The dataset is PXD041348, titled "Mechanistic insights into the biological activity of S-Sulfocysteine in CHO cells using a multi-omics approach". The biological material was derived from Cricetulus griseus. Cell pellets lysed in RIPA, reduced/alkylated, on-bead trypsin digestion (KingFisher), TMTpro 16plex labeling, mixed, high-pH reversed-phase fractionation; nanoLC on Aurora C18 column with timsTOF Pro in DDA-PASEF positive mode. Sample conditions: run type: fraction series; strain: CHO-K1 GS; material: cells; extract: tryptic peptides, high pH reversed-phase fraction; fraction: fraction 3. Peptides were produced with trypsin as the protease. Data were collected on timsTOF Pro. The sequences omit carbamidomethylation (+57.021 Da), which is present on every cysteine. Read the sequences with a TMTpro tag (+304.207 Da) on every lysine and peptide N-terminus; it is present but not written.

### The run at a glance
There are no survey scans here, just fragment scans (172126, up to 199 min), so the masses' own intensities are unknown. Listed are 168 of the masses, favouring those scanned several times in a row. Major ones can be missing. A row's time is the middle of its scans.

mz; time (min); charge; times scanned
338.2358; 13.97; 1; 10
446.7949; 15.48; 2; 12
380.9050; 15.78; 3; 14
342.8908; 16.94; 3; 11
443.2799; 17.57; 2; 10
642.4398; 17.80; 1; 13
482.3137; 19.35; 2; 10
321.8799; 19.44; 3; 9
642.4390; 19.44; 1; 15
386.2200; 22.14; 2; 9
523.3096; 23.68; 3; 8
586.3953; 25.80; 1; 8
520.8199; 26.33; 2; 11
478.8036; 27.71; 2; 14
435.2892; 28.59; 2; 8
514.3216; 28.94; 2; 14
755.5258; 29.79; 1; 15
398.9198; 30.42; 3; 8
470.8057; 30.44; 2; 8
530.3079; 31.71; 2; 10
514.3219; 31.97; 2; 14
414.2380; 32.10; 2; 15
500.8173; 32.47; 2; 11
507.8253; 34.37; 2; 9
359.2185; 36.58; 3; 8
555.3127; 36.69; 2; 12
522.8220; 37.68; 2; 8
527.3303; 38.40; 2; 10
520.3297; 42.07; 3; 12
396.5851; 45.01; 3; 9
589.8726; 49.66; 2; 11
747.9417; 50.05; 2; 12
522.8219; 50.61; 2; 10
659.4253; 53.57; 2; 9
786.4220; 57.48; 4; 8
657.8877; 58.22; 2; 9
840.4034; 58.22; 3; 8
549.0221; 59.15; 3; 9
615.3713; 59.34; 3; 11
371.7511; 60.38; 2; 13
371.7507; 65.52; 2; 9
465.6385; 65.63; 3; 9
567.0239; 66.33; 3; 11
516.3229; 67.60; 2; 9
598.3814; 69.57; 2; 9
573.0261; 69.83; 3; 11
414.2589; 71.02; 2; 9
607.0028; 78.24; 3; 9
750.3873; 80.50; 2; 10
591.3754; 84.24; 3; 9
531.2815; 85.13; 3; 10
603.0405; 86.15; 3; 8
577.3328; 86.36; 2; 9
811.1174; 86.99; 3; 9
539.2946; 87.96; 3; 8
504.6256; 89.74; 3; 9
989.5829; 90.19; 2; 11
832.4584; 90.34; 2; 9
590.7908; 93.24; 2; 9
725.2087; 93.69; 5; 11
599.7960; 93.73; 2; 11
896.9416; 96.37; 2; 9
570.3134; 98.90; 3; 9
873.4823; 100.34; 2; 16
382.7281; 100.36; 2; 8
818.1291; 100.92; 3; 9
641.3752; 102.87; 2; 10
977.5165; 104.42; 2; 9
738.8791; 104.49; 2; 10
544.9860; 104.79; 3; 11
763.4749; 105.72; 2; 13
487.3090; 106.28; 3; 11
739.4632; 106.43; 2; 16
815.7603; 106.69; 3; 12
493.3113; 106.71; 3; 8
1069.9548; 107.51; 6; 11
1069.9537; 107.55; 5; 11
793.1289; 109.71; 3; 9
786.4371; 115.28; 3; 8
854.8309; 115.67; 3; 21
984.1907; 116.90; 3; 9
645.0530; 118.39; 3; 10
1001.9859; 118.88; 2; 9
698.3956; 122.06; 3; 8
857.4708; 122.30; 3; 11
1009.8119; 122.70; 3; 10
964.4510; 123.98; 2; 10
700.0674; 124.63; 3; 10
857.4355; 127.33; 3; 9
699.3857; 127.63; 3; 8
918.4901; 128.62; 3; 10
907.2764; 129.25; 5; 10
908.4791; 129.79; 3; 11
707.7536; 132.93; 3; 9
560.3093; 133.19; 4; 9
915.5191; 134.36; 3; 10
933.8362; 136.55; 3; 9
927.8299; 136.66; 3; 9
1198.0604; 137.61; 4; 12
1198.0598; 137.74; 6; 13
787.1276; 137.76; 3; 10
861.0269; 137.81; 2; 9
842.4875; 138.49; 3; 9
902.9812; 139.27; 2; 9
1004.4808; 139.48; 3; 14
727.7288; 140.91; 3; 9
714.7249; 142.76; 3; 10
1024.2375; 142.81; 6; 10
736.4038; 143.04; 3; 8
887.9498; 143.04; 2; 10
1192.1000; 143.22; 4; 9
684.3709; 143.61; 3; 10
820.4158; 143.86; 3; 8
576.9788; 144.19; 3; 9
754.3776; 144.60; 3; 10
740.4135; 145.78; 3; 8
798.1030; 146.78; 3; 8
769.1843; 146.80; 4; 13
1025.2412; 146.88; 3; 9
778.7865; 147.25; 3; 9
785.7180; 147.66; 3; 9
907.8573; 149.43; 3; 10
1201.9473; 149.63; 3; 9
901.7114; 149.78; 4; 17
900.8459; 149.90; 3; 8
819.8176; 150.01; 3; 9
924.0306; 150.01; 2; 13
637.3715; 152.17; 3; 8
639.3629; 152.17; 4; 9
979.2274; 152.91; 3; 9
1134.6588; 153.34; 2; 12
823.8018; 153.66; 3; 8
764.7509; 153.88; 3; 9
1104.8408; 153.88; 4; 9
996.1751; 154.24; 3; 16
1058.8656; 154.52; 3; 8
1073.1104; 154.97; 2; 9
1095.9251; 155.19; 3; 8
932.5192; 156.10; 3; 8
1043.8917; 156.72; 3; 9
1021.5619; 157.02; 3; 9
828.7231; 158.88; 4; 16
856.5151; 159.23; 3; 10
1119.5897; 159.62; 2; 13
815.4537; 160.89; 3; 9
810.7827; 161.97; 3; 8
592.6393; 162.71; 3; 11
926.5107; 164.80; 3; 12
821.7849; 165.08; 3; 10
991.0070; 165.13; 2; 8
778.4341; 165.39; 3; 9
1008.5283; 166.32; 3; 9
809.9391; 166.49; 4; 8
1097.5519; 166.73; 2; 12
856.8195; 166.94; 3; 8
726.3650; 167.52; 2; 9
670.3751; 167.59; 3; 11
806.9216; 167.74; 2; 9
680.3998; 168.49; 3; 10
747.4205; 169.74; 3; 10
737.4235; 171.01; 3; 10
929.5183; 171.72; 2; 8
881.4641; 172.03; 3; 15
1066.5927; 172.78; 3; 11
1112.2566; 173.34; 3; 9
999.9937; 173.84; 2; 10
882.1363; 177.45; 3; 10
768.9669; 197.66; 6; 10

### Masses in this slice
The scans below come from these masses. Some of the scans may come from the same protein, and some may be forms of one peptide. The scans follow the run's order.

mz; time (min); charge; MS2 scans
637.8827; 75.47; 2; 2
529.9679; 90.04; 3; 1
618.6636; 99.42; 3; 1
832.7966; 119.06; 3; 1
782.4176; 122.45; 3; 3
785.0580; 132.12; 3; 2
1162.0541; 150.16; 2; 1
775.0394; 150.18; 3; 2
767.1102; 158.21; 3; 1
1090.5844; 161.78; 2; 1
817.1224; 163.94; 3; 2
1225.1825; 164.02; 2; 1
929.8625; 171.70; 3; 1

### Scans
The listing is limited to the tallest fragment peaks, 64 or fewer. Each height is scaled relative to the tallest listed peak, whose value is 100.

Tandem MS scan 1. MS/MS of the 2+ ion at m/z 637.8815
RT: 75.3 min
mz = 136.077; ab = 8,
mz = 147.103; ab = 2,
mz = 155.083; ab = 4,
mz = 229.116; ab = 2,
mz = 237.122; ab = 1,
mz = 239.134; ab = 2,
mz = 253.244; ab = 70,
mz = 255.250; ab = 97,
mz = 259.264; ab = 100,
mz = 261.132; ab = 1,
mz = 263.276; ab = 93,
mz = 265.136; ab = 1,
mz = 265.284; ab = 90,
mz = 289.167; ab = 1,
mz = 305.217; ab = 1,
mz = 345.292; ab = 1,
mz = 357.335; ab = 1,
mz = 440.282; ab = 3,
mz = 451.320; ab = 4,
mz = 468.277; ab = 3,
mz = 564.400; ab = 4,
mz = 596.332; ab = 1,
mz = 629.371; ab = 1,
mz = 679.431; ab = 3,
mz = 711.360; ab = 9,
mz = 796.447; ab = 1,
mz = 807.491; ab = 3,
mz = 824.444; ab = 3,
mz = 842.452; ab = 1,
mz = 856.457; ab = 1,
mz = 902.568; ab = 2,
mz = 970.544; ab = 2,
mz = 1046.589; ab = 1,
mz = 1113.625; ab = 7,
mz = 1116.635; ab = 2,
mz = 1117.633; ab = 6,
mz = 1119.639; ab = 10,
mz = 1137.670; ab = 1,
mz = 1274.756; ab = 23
Identified fragments: -
Proposed peptide: unknown

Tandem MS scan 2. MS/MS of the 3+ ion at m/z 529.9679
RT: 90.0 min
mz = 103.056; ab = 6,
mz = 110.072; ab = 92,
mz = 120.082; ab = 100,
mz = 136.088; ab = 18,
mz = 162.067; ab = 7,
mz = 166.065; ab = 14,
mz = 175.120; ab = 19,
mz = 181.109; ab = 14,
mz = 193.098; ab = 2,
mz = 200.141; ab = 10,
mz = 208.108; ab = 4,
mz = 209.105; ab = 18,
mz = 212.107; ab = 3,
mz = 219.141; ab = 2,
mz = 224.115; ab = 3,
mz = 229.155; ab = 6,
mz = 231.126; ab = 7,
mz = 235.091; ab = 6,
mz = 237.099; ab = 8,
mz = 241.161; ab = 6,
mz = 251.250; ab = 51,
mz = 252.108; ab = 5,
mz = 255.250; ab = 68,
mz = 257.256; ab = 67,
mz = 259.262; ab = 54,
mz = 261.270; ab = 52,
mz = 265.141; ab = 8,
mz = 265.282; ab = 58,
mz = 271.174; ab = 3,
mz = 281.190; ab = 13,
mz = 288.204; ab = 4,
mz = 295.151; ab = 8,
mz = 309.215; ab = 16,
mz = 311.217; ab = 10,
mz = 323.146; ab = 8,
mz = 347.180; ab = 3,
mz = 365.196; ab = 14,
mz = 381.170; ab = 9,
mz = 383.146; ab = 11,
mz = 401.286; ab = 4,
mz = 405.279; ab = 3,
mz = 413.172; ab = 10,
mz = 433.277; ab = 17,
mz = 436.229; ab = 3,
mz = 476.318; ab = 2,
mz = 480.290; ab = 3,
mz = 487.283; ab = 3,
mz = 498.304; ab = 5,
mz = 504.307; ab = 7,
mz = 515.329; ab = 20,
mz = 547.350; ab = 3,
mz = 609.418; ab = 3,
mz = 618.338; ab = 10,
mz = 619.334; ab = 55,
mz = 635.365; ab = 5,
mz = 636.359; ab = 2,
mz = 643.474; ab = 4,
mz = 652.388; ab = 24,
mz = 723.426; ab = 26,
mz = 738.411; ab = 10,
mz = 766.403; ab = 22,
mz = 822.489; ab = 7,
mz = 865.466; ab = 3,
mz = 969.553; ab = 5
Identified fragments:
120.082: imm F
110.072: imm H
619.334: b3
723.426: y6
652.388: y5
766.403: b4
515.329: y4
175.120: y1
209.105: internal-AH
433.277: b1
181.109: internal-AH-28
738.411: a4
323.146: internal-AHN
504.307: b2
822.489: y7
498.304: y4-17
969.553: y8
635.365: y5-17
252.108: internal-HN
288.204: y2
401.286: y3
224.115: internal-HN-28
271.174: y2-17
436.229: internal-AHNI
487.283: b2-17
405.279: a1
865.466: b5
476.318: a2
Proposed peptide: QADFVAHNILR (prob. 99%)
Protein: GMP synthase (glutamine-hydrolyzing) (I79_004230, G3H229)

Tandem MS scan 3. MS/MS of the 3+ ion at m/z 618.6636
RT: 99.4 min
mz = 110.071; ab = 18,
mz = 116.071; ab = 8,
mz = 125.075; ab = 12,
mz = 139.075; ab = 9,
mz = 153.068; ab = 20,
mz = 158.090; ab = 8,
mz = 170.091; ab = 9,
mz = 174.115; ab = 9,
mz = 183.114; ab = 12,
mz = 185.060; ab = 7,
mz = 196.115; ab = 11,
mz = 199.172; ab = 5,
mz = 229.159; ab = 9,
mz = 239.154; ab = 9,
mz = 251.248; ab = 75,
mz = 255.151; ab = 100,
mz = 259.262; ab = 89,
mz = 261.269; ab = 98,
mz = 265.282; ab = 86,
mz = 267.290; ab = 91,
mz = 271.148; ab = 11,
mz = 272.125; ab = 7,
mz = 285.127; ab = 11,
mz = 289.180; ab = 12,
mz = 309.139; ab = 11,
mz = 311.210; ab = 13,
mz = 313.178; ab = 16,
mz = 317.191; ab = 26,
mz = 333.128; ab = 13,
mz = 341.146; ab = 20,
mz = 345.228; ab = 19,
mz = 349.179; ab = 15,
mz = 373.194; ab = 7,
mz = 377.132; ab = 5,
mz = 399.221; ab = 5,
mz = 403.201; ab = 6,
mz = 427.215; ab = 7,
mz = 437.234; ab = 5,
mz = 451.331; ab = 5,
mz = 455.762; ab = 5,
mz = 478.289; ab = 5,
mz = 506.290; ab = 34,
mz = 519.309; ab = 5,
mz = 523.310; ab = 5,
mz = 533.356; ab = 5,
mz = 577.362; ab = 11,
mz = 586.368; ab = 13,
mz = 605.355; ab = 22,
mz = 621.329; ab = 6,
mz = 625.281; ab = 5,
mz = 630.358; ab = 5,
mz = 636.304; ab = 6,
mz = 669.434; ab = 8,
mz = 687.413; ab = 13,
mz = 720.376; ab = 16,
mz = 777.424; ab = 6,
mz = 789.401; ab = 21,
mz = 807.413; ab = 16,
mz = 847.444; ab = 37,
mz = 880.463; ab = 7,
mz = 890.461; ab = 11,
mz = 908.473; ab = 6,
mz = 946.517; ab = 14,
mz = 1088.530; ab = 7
Identified fragments:
847.444: y7
506.290: b3
605.355: b4
789.401: b6-18
807.413: b6
720.376: b5
946.517: y8
586.368: y5
687.413: y6
890.461: b7-18
577.362: a4
158.090: y1-17
880.463: a7
908.473: b7
478.289: a3
Proposed peptide: SGGVDSTVCTALLNR (prob. 99%)
Protein: GMP synthase (glutamine-hydrolyzing) (I79_004230, G3H229)

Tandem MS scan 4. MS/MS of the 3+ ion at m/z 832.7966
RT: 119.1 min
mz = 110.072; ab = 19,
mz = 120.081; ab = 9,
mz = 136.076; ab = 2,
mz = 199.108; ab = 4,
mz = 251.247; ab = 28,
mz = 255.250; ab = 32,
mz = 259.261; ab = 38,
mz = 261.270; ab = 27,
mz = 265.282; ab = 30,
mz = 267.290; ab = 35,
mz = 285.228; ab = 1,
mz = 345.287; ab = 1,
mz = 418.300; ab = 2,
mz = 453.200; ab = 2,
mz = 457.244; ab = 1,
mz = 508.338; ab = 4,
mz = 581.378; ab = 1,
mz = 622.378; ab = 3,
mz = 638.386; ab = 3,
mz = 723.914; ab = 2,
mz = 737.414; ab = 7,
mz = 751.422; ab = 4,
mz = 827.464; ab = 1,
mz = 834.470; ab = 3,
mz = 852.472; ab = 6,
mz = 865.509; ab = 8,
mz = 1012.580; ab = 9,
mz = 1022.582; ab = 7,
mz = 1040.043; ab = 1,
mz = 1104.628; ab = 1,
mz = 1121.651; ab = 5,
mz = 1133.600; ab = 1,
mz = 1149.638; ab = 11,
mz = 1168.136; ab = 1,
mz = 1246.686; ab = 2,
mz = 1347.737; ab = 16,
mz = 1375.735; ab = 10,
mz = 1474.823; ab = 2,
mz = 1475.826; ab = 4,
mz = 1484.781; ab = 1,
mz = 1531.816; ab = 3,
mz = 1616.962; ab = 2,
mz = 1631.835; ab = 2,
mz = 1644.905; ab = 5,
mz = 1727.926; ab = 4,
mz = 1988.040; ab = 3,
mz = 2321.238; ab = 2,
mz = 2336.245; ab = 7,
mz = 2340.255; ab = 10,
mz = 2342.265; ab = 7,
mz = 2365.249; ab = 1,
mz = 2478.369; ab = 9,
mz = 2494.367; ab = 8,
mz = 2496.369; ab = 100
Identified fragments:
2496.369: p
110.072: imm H
1347.737: y10
1149.638: b7
1375.735: b9
120.081: imm F
1012.580: b6
865.509: b5
1022.582: y7
852.472: y5
1644.905: b12
1121.651: y8
751.422: y4
1727.926: b13-18
508.338: y2
1475.826: b10 iso1
1531.816: b11
622.378: y3
638.386: b3
834.470: y5-18
136.076: imm Y
1246.686: b8
1474.823: b10
418.300: b1
1484.781: y11
1040.043: y16(2+)
1104.628: y8-17
Proposed peptide: LYGVQFHPEVGLTENGK (prob. 99%)
Protein: GMP synthase (glutamine-hydrolyzing) (I79_004230, G3H229)

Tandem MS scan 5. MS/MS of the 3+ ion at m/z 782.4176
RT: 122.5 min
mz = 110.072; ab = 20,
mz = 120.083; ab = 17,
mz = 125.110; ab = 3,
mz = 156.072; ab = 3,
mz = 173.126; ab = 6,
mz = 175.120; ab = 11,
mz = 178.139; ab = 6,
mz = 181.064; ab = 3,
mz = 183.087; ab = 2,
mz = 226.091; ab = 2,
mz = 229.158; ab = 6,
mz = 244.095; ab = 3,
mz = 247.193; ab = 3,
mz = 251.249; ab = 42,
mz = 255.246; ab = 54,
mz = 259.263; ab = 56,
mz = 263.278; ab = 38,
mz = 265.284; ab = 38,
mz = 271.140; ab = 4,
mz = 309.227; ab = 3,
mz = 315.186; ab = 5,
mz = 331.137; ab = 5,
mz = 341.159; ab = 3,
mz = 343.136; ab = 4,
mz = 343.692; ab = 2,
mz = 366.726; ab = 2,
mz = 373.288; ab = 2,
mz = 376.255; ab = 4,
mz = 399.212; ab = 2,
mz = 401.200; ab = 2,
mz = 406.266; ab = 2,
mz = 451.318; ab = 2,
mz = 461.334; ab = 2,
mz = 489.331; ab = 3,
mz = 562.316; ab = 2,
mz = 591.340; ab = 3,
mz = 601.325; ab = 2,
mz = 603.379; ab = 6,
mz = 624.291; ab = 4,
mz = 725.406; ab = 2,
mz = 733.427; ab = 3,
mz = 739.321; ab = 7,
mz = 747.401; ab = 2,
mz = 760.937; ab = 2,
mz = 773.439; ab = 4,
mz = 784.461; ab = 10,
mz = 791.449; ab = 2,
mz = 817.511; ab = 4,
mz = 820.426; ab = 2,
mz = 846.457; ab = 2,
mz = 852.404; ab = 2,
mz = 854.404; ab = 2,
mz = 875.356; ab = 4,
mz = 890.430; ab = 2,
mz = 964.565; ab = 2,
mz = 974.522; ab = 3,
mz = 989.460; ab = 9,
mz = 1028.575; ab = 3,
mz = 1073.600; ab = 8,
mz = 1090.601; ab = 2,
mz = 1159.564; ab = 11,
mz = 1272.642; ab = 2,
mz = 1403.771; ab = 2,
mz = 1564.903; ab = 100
Identified fragments:
110.072: imm H
120.083: imm F
175.120: y1
1159.564: y10
989.460: y8
1073.600: b7
739.321: y6
603.379: b3
624.291: y5
376.255: b1
489.331: b2
974.522: b6
846.457: b5
1272.642: y11
461.334: a2
852.404: y7
Proposed peptide: ALNQDQVIAVHIDNGFMR (prob. 99%)
Protein: GMP synthase (glutamine-hydrolyzing) (I79_004230, G3H229)

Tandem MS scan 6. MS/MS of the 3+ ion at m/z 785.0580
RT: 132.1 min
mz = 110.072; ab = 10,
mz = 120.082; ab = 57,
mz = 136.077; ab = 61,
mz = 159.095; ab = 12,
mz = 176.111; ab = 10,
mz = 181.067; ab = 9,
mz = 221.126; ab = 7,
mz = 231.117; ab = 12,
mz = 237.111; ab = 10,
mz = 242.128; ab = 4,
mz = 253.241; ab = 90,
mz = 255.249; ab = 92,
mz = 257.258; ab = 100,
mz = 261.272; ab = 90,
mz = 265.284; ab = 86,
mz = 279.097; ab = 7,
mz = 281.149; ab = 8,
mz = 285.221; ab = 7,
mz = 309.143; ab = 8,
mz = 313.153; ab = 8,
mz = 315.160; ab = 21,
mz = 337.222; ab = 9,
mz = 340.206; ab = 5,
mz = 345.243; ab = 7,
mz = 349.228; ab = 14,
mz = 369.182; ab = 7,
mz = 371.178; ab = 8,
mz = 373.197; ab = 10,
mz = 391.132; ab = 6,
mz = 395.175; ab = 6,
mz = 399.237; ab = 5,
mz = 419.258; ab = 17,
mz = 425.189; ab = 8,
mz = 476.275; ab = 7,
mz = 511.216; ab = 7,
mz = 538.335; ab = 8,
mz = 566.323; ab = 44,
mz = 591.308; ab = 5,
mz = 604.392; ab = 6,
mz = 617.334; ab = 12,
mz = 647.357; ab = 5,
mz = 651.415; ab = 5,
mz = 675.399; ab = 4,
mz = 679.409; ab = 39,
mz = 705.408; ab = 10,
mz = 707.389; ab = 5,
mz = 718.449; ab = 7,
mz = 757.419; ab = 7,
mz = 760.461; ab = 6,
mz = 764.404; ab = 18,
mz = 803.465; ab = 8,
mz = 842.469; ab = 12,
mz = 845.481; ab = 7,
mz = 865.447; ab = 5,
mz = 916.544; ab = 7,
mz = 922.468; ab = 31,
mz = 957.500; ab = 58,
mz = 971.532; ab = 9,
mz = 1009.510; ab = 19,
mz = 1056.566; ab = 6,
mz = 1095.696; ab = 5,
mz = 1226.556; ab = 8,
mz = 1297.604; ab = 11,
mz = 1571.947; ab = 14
Identified fragments:
136.077: imm Y
957.500: b5
120.082: imm F
566.323: b2
679.409: b3
922.468: y8
1009.510: y9
764.404: y6
419.258: b1
617.334: y5
842.469: b4
1297.604: y12
1226.556: y11
538.335: a2
1056.566: b6
651.415: a3
865.447: y7
Proposed peptide: NFLYDVAGCSGTFTVQNR (prob. 99%)
Protein: GMP synthase (glutamine-hydrolyzing) (I79_004230, G3H229)

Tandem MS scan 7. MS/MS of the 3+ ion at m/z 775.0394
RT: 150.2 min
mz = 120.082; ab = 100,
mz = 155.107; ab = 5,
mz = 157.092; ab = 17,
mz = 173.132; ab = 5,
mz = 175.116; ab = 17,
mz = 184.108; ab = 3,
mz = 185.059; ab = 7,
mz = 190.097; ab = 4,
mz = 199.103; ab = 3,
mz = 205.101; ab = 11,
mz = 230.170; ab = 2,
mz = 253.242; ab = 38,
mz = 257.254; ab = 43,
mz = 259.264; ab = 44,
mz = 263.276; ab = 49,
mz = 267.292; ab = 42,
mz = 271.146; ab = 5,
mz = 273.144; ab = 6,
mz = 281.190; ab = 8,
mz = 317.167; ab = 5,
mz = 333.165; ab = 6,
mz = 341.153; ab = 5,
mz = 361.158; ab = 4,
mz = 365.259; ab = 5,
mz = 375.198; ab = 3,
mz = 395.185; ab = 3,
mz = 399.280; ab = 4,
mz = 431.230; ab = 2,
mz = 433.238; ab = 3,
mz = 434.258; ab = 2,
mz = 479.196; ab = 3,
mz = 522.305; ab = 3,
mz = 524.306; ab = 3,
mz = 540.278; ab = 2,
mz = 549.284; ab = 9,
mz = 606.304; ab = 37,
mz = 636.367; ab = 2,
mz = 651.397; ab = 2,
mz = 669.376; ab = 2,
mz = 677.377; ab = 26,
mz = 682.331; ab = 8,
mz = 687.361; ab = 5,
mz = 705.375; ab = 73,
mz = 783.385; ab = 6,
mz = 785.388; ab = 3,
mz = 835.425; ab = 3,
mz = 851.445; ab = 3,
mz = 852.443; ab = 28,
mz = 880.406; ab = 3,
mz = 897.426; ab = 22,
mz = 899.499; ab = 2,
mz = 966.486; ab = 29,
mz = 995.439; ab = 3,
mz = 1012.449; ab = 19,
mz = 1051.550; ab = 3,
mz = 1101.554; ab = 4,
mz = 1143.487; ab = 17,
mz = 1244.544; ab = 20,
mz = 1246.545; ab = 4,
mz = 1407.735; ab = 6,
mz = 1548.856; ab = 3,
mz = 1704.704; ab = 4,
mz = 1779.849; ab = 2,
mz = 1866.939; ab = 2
Identified fragments:
120.082: imm F
705.375: b4
606.304: b3
966.486: b6
852.443: b5
677.377: a4
897.426: y7
1244.544: y10
1012.449: y8
1143.487: y9
175.116: y1
549.284: b2
682.331: y5
783.385: y6
687.361: b4-18
995.439: y8-17
880.406: y7-17
522.305: y4
434.258: b1
Proposed peptide: EDGVFNITMDNTCSLFR (prob. 99%)
Protein: GMP synthase (glutamine-hydrolyzing) (I79_004230, G3H229)

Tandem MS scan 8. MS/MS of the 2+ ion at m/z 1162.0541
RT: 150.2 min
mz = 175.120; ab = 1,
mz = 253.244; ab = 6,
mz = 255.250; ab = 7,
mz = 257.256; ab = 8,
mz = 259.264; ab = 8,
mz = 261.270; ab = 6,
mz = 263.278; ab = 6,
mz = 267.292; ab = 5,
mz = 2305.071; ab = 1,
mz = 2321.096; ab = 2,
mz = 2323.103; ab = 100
Identified fragments:
2323.103: p
175.120: y1
Proposed peptide: EDGVFNITMDNTCSLFR (prob. 60%)
Protein: GMP synthase (glutamine-hydrolyzing) (I79_004230, G3H229), if the peptide is right

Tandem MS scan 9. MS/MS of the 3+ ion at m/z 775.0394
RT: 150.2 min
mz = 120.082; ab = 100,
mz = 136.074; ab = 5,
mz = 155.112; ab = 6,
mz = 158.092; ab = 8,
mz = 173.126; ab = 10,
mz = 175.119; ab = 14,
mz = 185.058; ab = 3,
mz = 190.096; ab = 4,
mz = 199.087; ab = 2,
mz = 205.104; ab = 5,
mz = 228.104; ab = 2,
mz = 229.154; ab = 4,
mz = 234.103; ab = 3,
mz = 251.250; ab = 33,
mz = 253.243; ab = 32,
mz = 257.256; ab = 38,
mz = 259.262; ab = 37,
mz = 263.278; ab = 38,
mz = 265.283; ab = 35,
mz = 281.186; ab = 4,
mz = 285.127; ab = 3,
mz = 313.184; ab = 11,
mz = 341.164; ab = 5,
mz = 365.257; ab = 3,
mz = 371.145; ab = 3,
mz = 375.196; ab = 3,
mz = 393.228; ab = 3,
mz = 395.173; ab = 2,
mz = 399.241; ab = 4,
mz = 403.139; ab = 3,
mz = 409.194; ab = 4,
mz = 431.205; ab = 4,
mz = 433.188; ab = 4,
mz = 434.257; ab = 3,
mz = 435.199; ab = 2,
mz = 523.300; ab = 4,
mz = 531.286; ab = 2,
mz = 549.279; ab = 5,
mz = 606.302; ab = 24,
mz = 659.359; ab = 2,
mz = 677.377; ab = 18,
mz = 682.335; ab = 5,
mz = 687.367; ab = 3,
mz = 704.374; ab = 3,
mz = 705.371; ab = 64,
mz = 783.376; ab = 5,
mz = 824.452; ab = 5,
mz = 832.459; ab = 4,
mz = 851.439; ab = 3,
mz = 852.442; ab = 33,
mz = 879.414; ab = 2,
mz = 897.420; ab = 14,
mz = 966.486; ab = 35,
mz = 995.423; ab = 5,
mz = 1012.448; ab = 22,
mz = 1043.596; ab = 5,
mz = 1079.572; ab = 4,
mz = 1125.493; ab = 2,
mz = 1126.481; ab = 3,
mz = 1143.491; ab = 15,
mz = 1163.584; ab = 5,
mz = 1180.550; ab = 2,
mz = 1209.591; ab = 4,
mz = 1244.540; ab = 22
The same precursor as scan 7 and at about the same time. Recurring here: that scan's b6, y1, y5, y6, y7, y8, y9 and y10.
Identified fragments:
120.082: imm F
705.371: b4
966.486: b6
852.442: b5
606.302: b3
1244.540: y10
1012.448: y8
677.377: a4
1143.491: y9
897.420: y7
175.119: y1
158.092: y1-17
682.335: y5
1163.584: b8-17
549.279: b2
783.376: y6
824.452: a5
995.423: y8-17
1079.572: b7
687.367: b4-18
1126.481: y9-17
434.257: b1
1125.493: y9-18
879.414: y7-18
Proposed peptide: EDGVFNITMDNTCSLFR (prob. 99%)
Protein: GMP synthase (glutamine-hydrolyzing) (I79_004230, G3H229)

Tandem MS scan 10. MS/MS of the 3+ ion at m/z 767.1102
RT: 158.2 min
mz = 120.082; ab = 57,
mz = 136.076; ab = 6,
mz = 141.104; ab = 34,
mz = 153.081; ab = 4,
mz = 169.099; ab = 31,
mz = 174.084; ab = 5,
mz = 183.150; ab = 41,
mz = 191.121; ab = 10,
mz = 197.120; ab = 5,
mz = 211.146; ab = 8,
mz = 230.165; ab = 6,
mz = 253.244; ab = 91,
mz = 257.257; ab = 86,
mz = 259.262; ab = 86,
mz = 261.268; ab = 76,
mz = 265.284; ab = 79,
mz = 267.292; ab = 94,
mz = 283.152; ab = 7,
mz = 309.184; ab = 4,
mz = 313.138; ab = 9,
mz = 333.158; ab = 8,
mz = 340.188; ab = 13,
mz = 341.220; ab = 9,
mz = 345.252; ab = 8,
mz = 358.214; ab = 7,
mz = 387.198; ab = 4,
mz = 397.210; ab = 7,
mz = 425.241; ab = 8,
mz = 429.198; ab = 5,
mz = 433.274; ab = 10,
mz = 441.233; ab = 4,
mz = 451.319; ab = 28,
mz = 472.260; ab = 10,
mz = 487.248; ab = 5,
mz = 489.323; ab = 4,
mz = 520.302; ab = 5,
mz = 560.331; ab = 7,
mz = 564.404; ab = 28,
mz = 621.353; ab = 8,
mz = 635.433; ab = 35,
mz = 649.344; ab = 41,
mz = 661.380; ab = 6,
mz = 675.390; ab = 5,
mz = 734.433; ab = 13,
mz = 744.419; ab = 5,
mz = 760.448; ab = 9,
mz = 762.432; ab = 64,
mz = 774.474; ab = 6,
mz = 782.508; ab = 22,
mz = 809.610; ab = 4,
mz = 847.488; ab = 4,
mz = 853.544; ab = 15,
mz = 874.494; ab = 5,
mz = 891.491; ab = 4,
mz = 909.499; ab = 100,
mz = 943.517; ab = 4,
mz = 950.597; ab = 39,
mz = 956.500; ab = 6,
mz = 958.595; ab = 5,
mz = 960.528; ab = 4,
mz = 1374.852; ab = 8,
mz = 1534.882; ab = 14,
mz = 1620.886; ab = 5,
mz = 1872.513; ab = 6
Identified fragments:
909.499: b5
762.432: b4
120.082: imm F
649.344: b3
950.597: y6
635.433: y3
451.319: y1
564.404: y2
782.508: y4
853.544: y5
734.433: a4
340.188: internal-PLE
433.274: b1
760.448: y11-18(2+)
621.353: a3
358.214: internal-IFP
520.302: b2
744.419: b4-18
891.491: b5-18
441.233: internal-PLET
Proposed peptide: QSEIFPLETPAFAIK (prob. 99%)
Protein: GMP synthase (glutamine-hydrolyzing) (I79_004230, G3H229)

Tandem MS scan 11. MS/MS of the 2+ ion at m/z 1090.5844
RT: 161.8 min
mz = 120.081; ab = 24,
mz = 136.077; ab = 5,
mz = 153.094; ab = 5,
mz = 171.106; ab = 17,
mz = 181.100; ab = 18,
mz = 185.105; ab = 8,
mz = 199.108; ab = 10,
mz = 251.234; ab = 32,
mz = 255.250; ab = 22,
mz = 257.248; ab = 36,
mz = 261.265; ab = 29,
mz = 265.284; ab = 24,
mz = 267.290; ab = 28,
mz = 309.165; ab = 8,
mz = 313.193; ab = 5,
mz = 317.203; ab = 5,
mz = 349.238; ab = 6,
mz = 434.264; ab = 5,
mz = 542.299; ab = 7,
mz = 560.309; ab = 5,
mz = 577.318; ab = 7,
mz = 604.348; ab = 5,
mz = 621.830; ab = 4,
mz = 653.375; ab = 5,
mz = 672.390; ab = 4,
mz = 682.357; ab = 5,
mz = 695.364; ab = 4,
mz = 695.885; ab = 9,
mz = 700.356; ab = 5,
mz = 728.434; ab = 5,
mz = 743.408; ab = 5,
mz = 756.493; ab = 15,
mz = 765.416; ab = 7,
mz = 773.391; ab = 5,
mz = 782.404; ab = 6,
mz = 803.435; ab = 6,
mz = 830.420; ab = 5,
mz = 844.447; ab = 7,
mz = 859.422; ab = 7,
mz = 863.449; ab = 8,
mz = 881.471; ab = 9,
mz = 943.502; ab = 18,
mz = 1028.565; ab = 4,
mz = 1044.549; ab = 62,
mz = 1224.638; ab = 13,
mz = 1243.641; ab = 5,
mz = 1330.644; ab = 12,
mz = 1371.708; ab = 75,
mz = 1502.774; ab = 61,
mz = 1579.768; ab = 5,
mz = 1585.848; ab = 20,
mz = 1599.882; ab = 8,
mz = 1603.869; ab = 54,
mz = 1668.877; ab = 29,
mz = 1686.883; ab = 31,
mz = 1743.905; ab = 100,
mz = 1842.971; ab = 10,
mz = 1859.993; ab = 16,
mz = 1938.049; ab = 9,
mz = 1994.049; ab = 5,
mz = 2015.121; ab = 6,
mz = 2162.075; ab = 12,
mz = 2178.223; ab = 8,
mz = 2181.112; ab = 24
Identified fragments:
1743.905: b14-18
1371.708: b10-18
1044.549: b7
1603.869: b12
1686.883: b13-18
120.081: imm F
1585.848: b12-18
943.502: b6
1224.638: b9-18
1842.971: b15-18
199.108: internal-PT
577.318: y6
844.447: b5
434.264: b1
560.309: internal-PTFLT
Proposed peptide: EPPTDVTPTFLTTGVLST (prob. 80%)
Protein: GMP synthase (glutamine-hydrolyzing) (I79_004230, G3H229), if the peptide is right

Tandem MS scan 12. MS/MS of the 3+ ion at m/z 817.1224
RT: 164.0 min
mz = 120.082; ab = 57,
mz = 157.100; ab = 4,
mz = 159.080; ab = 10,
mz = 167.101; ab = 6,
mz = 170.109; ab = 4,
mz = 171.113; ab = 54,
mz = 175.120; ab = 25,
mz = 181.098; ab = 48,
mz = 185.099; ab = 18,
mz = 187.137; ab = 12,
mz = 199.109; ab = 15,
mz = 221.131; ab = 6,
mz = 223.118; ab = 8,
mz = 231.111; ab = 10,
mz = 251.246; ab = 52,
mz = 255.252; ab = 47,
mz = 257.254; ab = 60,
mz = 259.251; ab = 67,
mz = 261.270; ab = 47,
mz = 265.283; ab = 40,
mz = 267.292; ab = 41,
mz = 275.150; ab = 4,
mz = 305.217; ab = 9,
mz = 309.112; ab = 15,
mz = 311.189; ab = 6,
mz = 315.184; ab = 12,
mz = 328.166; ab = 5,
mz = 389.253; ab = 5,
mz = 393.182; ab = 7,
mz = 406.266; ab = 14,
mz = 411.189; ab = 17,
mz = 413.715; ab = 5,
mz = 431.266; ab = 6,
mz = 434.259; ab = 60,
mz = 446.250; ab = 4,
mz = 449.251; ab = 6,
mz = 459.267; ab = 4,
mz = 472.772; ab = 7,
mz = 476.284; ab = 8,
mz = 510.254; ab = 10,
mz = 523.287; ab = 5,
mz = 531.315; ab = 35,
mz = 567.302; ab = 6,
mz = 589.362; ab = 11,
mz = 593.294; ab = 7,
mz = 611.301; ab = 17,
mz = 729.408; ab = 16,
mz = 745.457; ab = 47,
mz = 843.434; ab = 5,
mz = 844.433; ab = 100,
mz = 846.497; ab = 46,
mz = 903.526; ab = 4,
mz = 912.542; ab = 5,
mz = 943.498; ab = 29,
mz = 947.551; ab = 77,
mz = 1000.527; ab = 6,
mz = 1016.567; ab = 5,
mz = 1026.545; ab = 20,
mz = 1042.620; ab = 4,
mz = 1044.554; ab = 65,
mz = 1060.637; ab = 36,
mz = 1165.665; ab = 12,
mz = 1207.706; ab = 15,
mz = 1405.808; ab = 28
Identified fragments:
844.433: b5
947.551: y9
1044.554: b7
434.259: b1
120.082: imm F
171.113: internal-PT-28
181.098: internal-PT-18
745.457: y7
846.497: y8
1060.637: y10
531.315: b2
943.498: b6
1405.808: y13
175.120: y1
1026.545: b7-18
411.189: internal-PPTD
611.301: internal-PPTDVT
729.408: b4
199.109: internal-PT
1207.706: y11
406.266: a1
589.362: y5
510.254: internal-PPTDV
305.217: whole tag
476.284: y4
389.253: y3
1042.620: y10-18
Proposed peptide: EPPTDVTPTFLTTGVLSTLR (prob. 99%)
Protein: GMP synthase (glutamine-hydrolyzing) (I79_004230, G3H229)

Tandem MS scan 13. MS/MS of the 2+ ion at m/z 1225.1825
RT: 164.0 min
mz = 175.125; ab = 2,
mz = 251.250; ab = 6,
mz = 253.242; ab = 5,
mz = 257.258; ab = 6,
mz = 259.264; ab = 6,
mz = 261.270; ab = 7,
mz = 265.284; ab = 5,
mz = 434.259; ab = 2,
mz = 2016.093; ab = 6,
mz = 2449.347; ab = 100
Identified fragments:
2449.347: p
2016.093: y19
434.259: b1
Proposed peptide: EPPTDVTPTFLTTGVLSTLR (prob. 60%)
Protein: GMP synthase (glutamine-hydrolyzing) (I79_004230, G3H229), if the peptide is right

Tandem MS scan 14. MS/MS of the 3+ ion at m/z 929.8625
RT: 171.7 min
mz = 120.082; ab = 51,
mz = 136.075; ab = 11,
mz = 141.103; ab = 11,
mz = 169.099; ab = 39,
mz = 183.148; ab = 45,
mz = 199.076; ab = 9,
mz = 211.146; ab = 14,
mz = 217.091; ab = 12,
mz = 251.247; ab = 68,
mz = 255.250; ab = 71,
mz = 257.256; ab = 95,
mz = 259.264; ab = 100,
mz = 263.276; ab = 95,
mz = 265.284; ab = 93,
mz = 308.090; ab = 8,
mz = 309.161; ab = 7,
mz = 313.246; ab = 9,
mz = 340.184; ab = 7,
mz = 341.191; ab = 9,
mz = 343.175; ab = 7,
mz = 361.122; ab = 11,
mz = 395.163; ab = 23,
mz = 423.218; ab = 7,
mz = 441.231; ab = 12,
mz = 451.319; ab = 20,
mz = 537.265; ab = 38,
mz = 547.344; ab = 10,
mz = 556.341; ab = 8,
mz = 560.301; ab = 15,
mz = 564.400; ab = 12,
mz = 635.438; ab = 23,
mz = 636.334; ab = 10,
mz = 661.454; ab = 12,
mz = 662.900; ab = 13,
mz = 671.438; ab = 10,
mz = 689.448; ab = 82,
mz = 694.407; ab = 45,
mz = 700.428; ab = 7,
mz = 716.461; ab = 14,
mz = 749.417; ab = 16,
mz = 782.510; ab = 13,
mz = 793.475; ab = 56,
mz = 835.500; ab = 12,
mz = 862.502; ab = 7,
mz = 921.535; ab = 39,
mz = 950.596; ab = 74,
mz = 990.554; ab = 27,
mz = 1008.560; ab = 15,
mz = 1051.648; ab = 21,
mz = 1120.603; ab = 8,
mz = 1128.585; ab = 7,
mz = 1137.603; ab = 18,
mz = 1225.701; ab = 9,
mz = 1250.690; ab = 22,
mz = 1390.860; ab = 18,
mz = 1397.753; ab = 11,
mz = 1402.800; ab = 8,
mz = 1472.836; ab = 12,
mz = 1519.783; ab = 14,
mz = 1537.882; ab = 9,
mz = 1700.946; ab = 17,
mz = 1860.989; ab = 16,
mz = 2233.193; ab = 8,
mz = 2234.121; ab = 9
Against scan 10, the neutral mass is about 488.26 Da heavier. Recurring here: scan 10's y1, y2, y3, y4 and y6. Moved by the same mass: that scan's b1 to 921.535 (b5 here), b2 to 1008.560 (b6 here), b3 to 1137.603 (b7 here), b4 to 1250.690 (b8 here), b5 to 1397.753 (b9 here).
Identified fragments:
950.596: y6
793.475: b4
120.082: imm F
694.407: b3
921.535: b5
990.554: b6-18
635.438: y3
1250.690: b8
1051.648: y7
451.319: y1
1137.603: b7
1008.560: b6
782.510: y4
441.231: internal-PLET
564.400: y2
1397.753: b9
547.344: b2
1537.882: y11
1120.603: b7-17
340.184: internal-PLE
Proposed peptide: ELFVQSEIFPLETPAFAIK (prob. 99%)
Protein: GMP synthase (glutamine-hydrolyzing) (I79_004230, G3H229)

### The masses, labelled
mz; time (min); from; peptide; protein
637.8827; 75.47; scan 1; unlabelled; -
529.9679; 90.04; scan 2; QADFVAHNILR; GMP synthase (glutamine-hydrolyzing) (G3H229)
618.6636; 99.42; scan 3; SGGVDSTVCTALLNR; GMP synthase (glutamine-hydrolyzing) (G3H229)
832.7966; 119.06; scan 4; LYGVQFHPEVGLTENGK; GMP synthase (glutamine-hydrolyzing) (G3H229)
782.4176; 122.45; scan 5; ALNQDQVIAVHIDNGFMR; GMP synthase (glutamine-hydrolyzing) (G3H229)
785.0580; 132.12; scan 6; NFLYDVAGCSGTFTVQNR; GMP synthase (glutamine-hydrolyzing) (G3H229)
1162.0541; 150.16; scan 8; EDGVFNITMDNTCSLFR (uncertain); GMP synthase (glutamine-hydrolyzing) (G3H229), if the peptide is right
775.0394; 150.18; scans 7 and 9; EDGVFNITMDNTCSLFR; GMP synthase (glutamine-hydrolyzing) (G3H229)
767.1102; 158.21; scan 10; QSEIFPLETPAFAIK; GMP synthase (glutamine-hydrolyzing) (G3H229)
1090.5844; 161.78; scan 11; EPPTDVTPTFLTTGVLST (uncertain); GMP synthase (glutamine-hydrolyzing) (G3H229), if the peptide is right
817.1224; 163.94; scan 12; EPPTDVTPTFLTTGVLSTLR; GMP synthase (glutamine-hydrolyzing) (G3H229)
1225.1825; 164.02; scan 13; EPPTDVTPTFLTTGVLSTLR (uncertain); GMP synthase (glutamine-hydrolyzing) (G3H229), if the peptide is right
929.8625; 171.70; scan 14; ELFVQSEIFPLETPAFAIK; GMP synthase (glutamine-hydrolyzing) (G3H229)

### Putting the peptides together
- Scans 2, 3, 4, 5, 6, 7, 9, 10, 12 and 14: 9 peptides of GMP synthase (glutamine-hydrolyzing) (I79_004230, G3H229). These scans cover residues 47-65, 125-141, 184-200, 205-222, 244-276 and 570-600 of its 1159 residues. Scans 8, 11 and 13 may belong here too.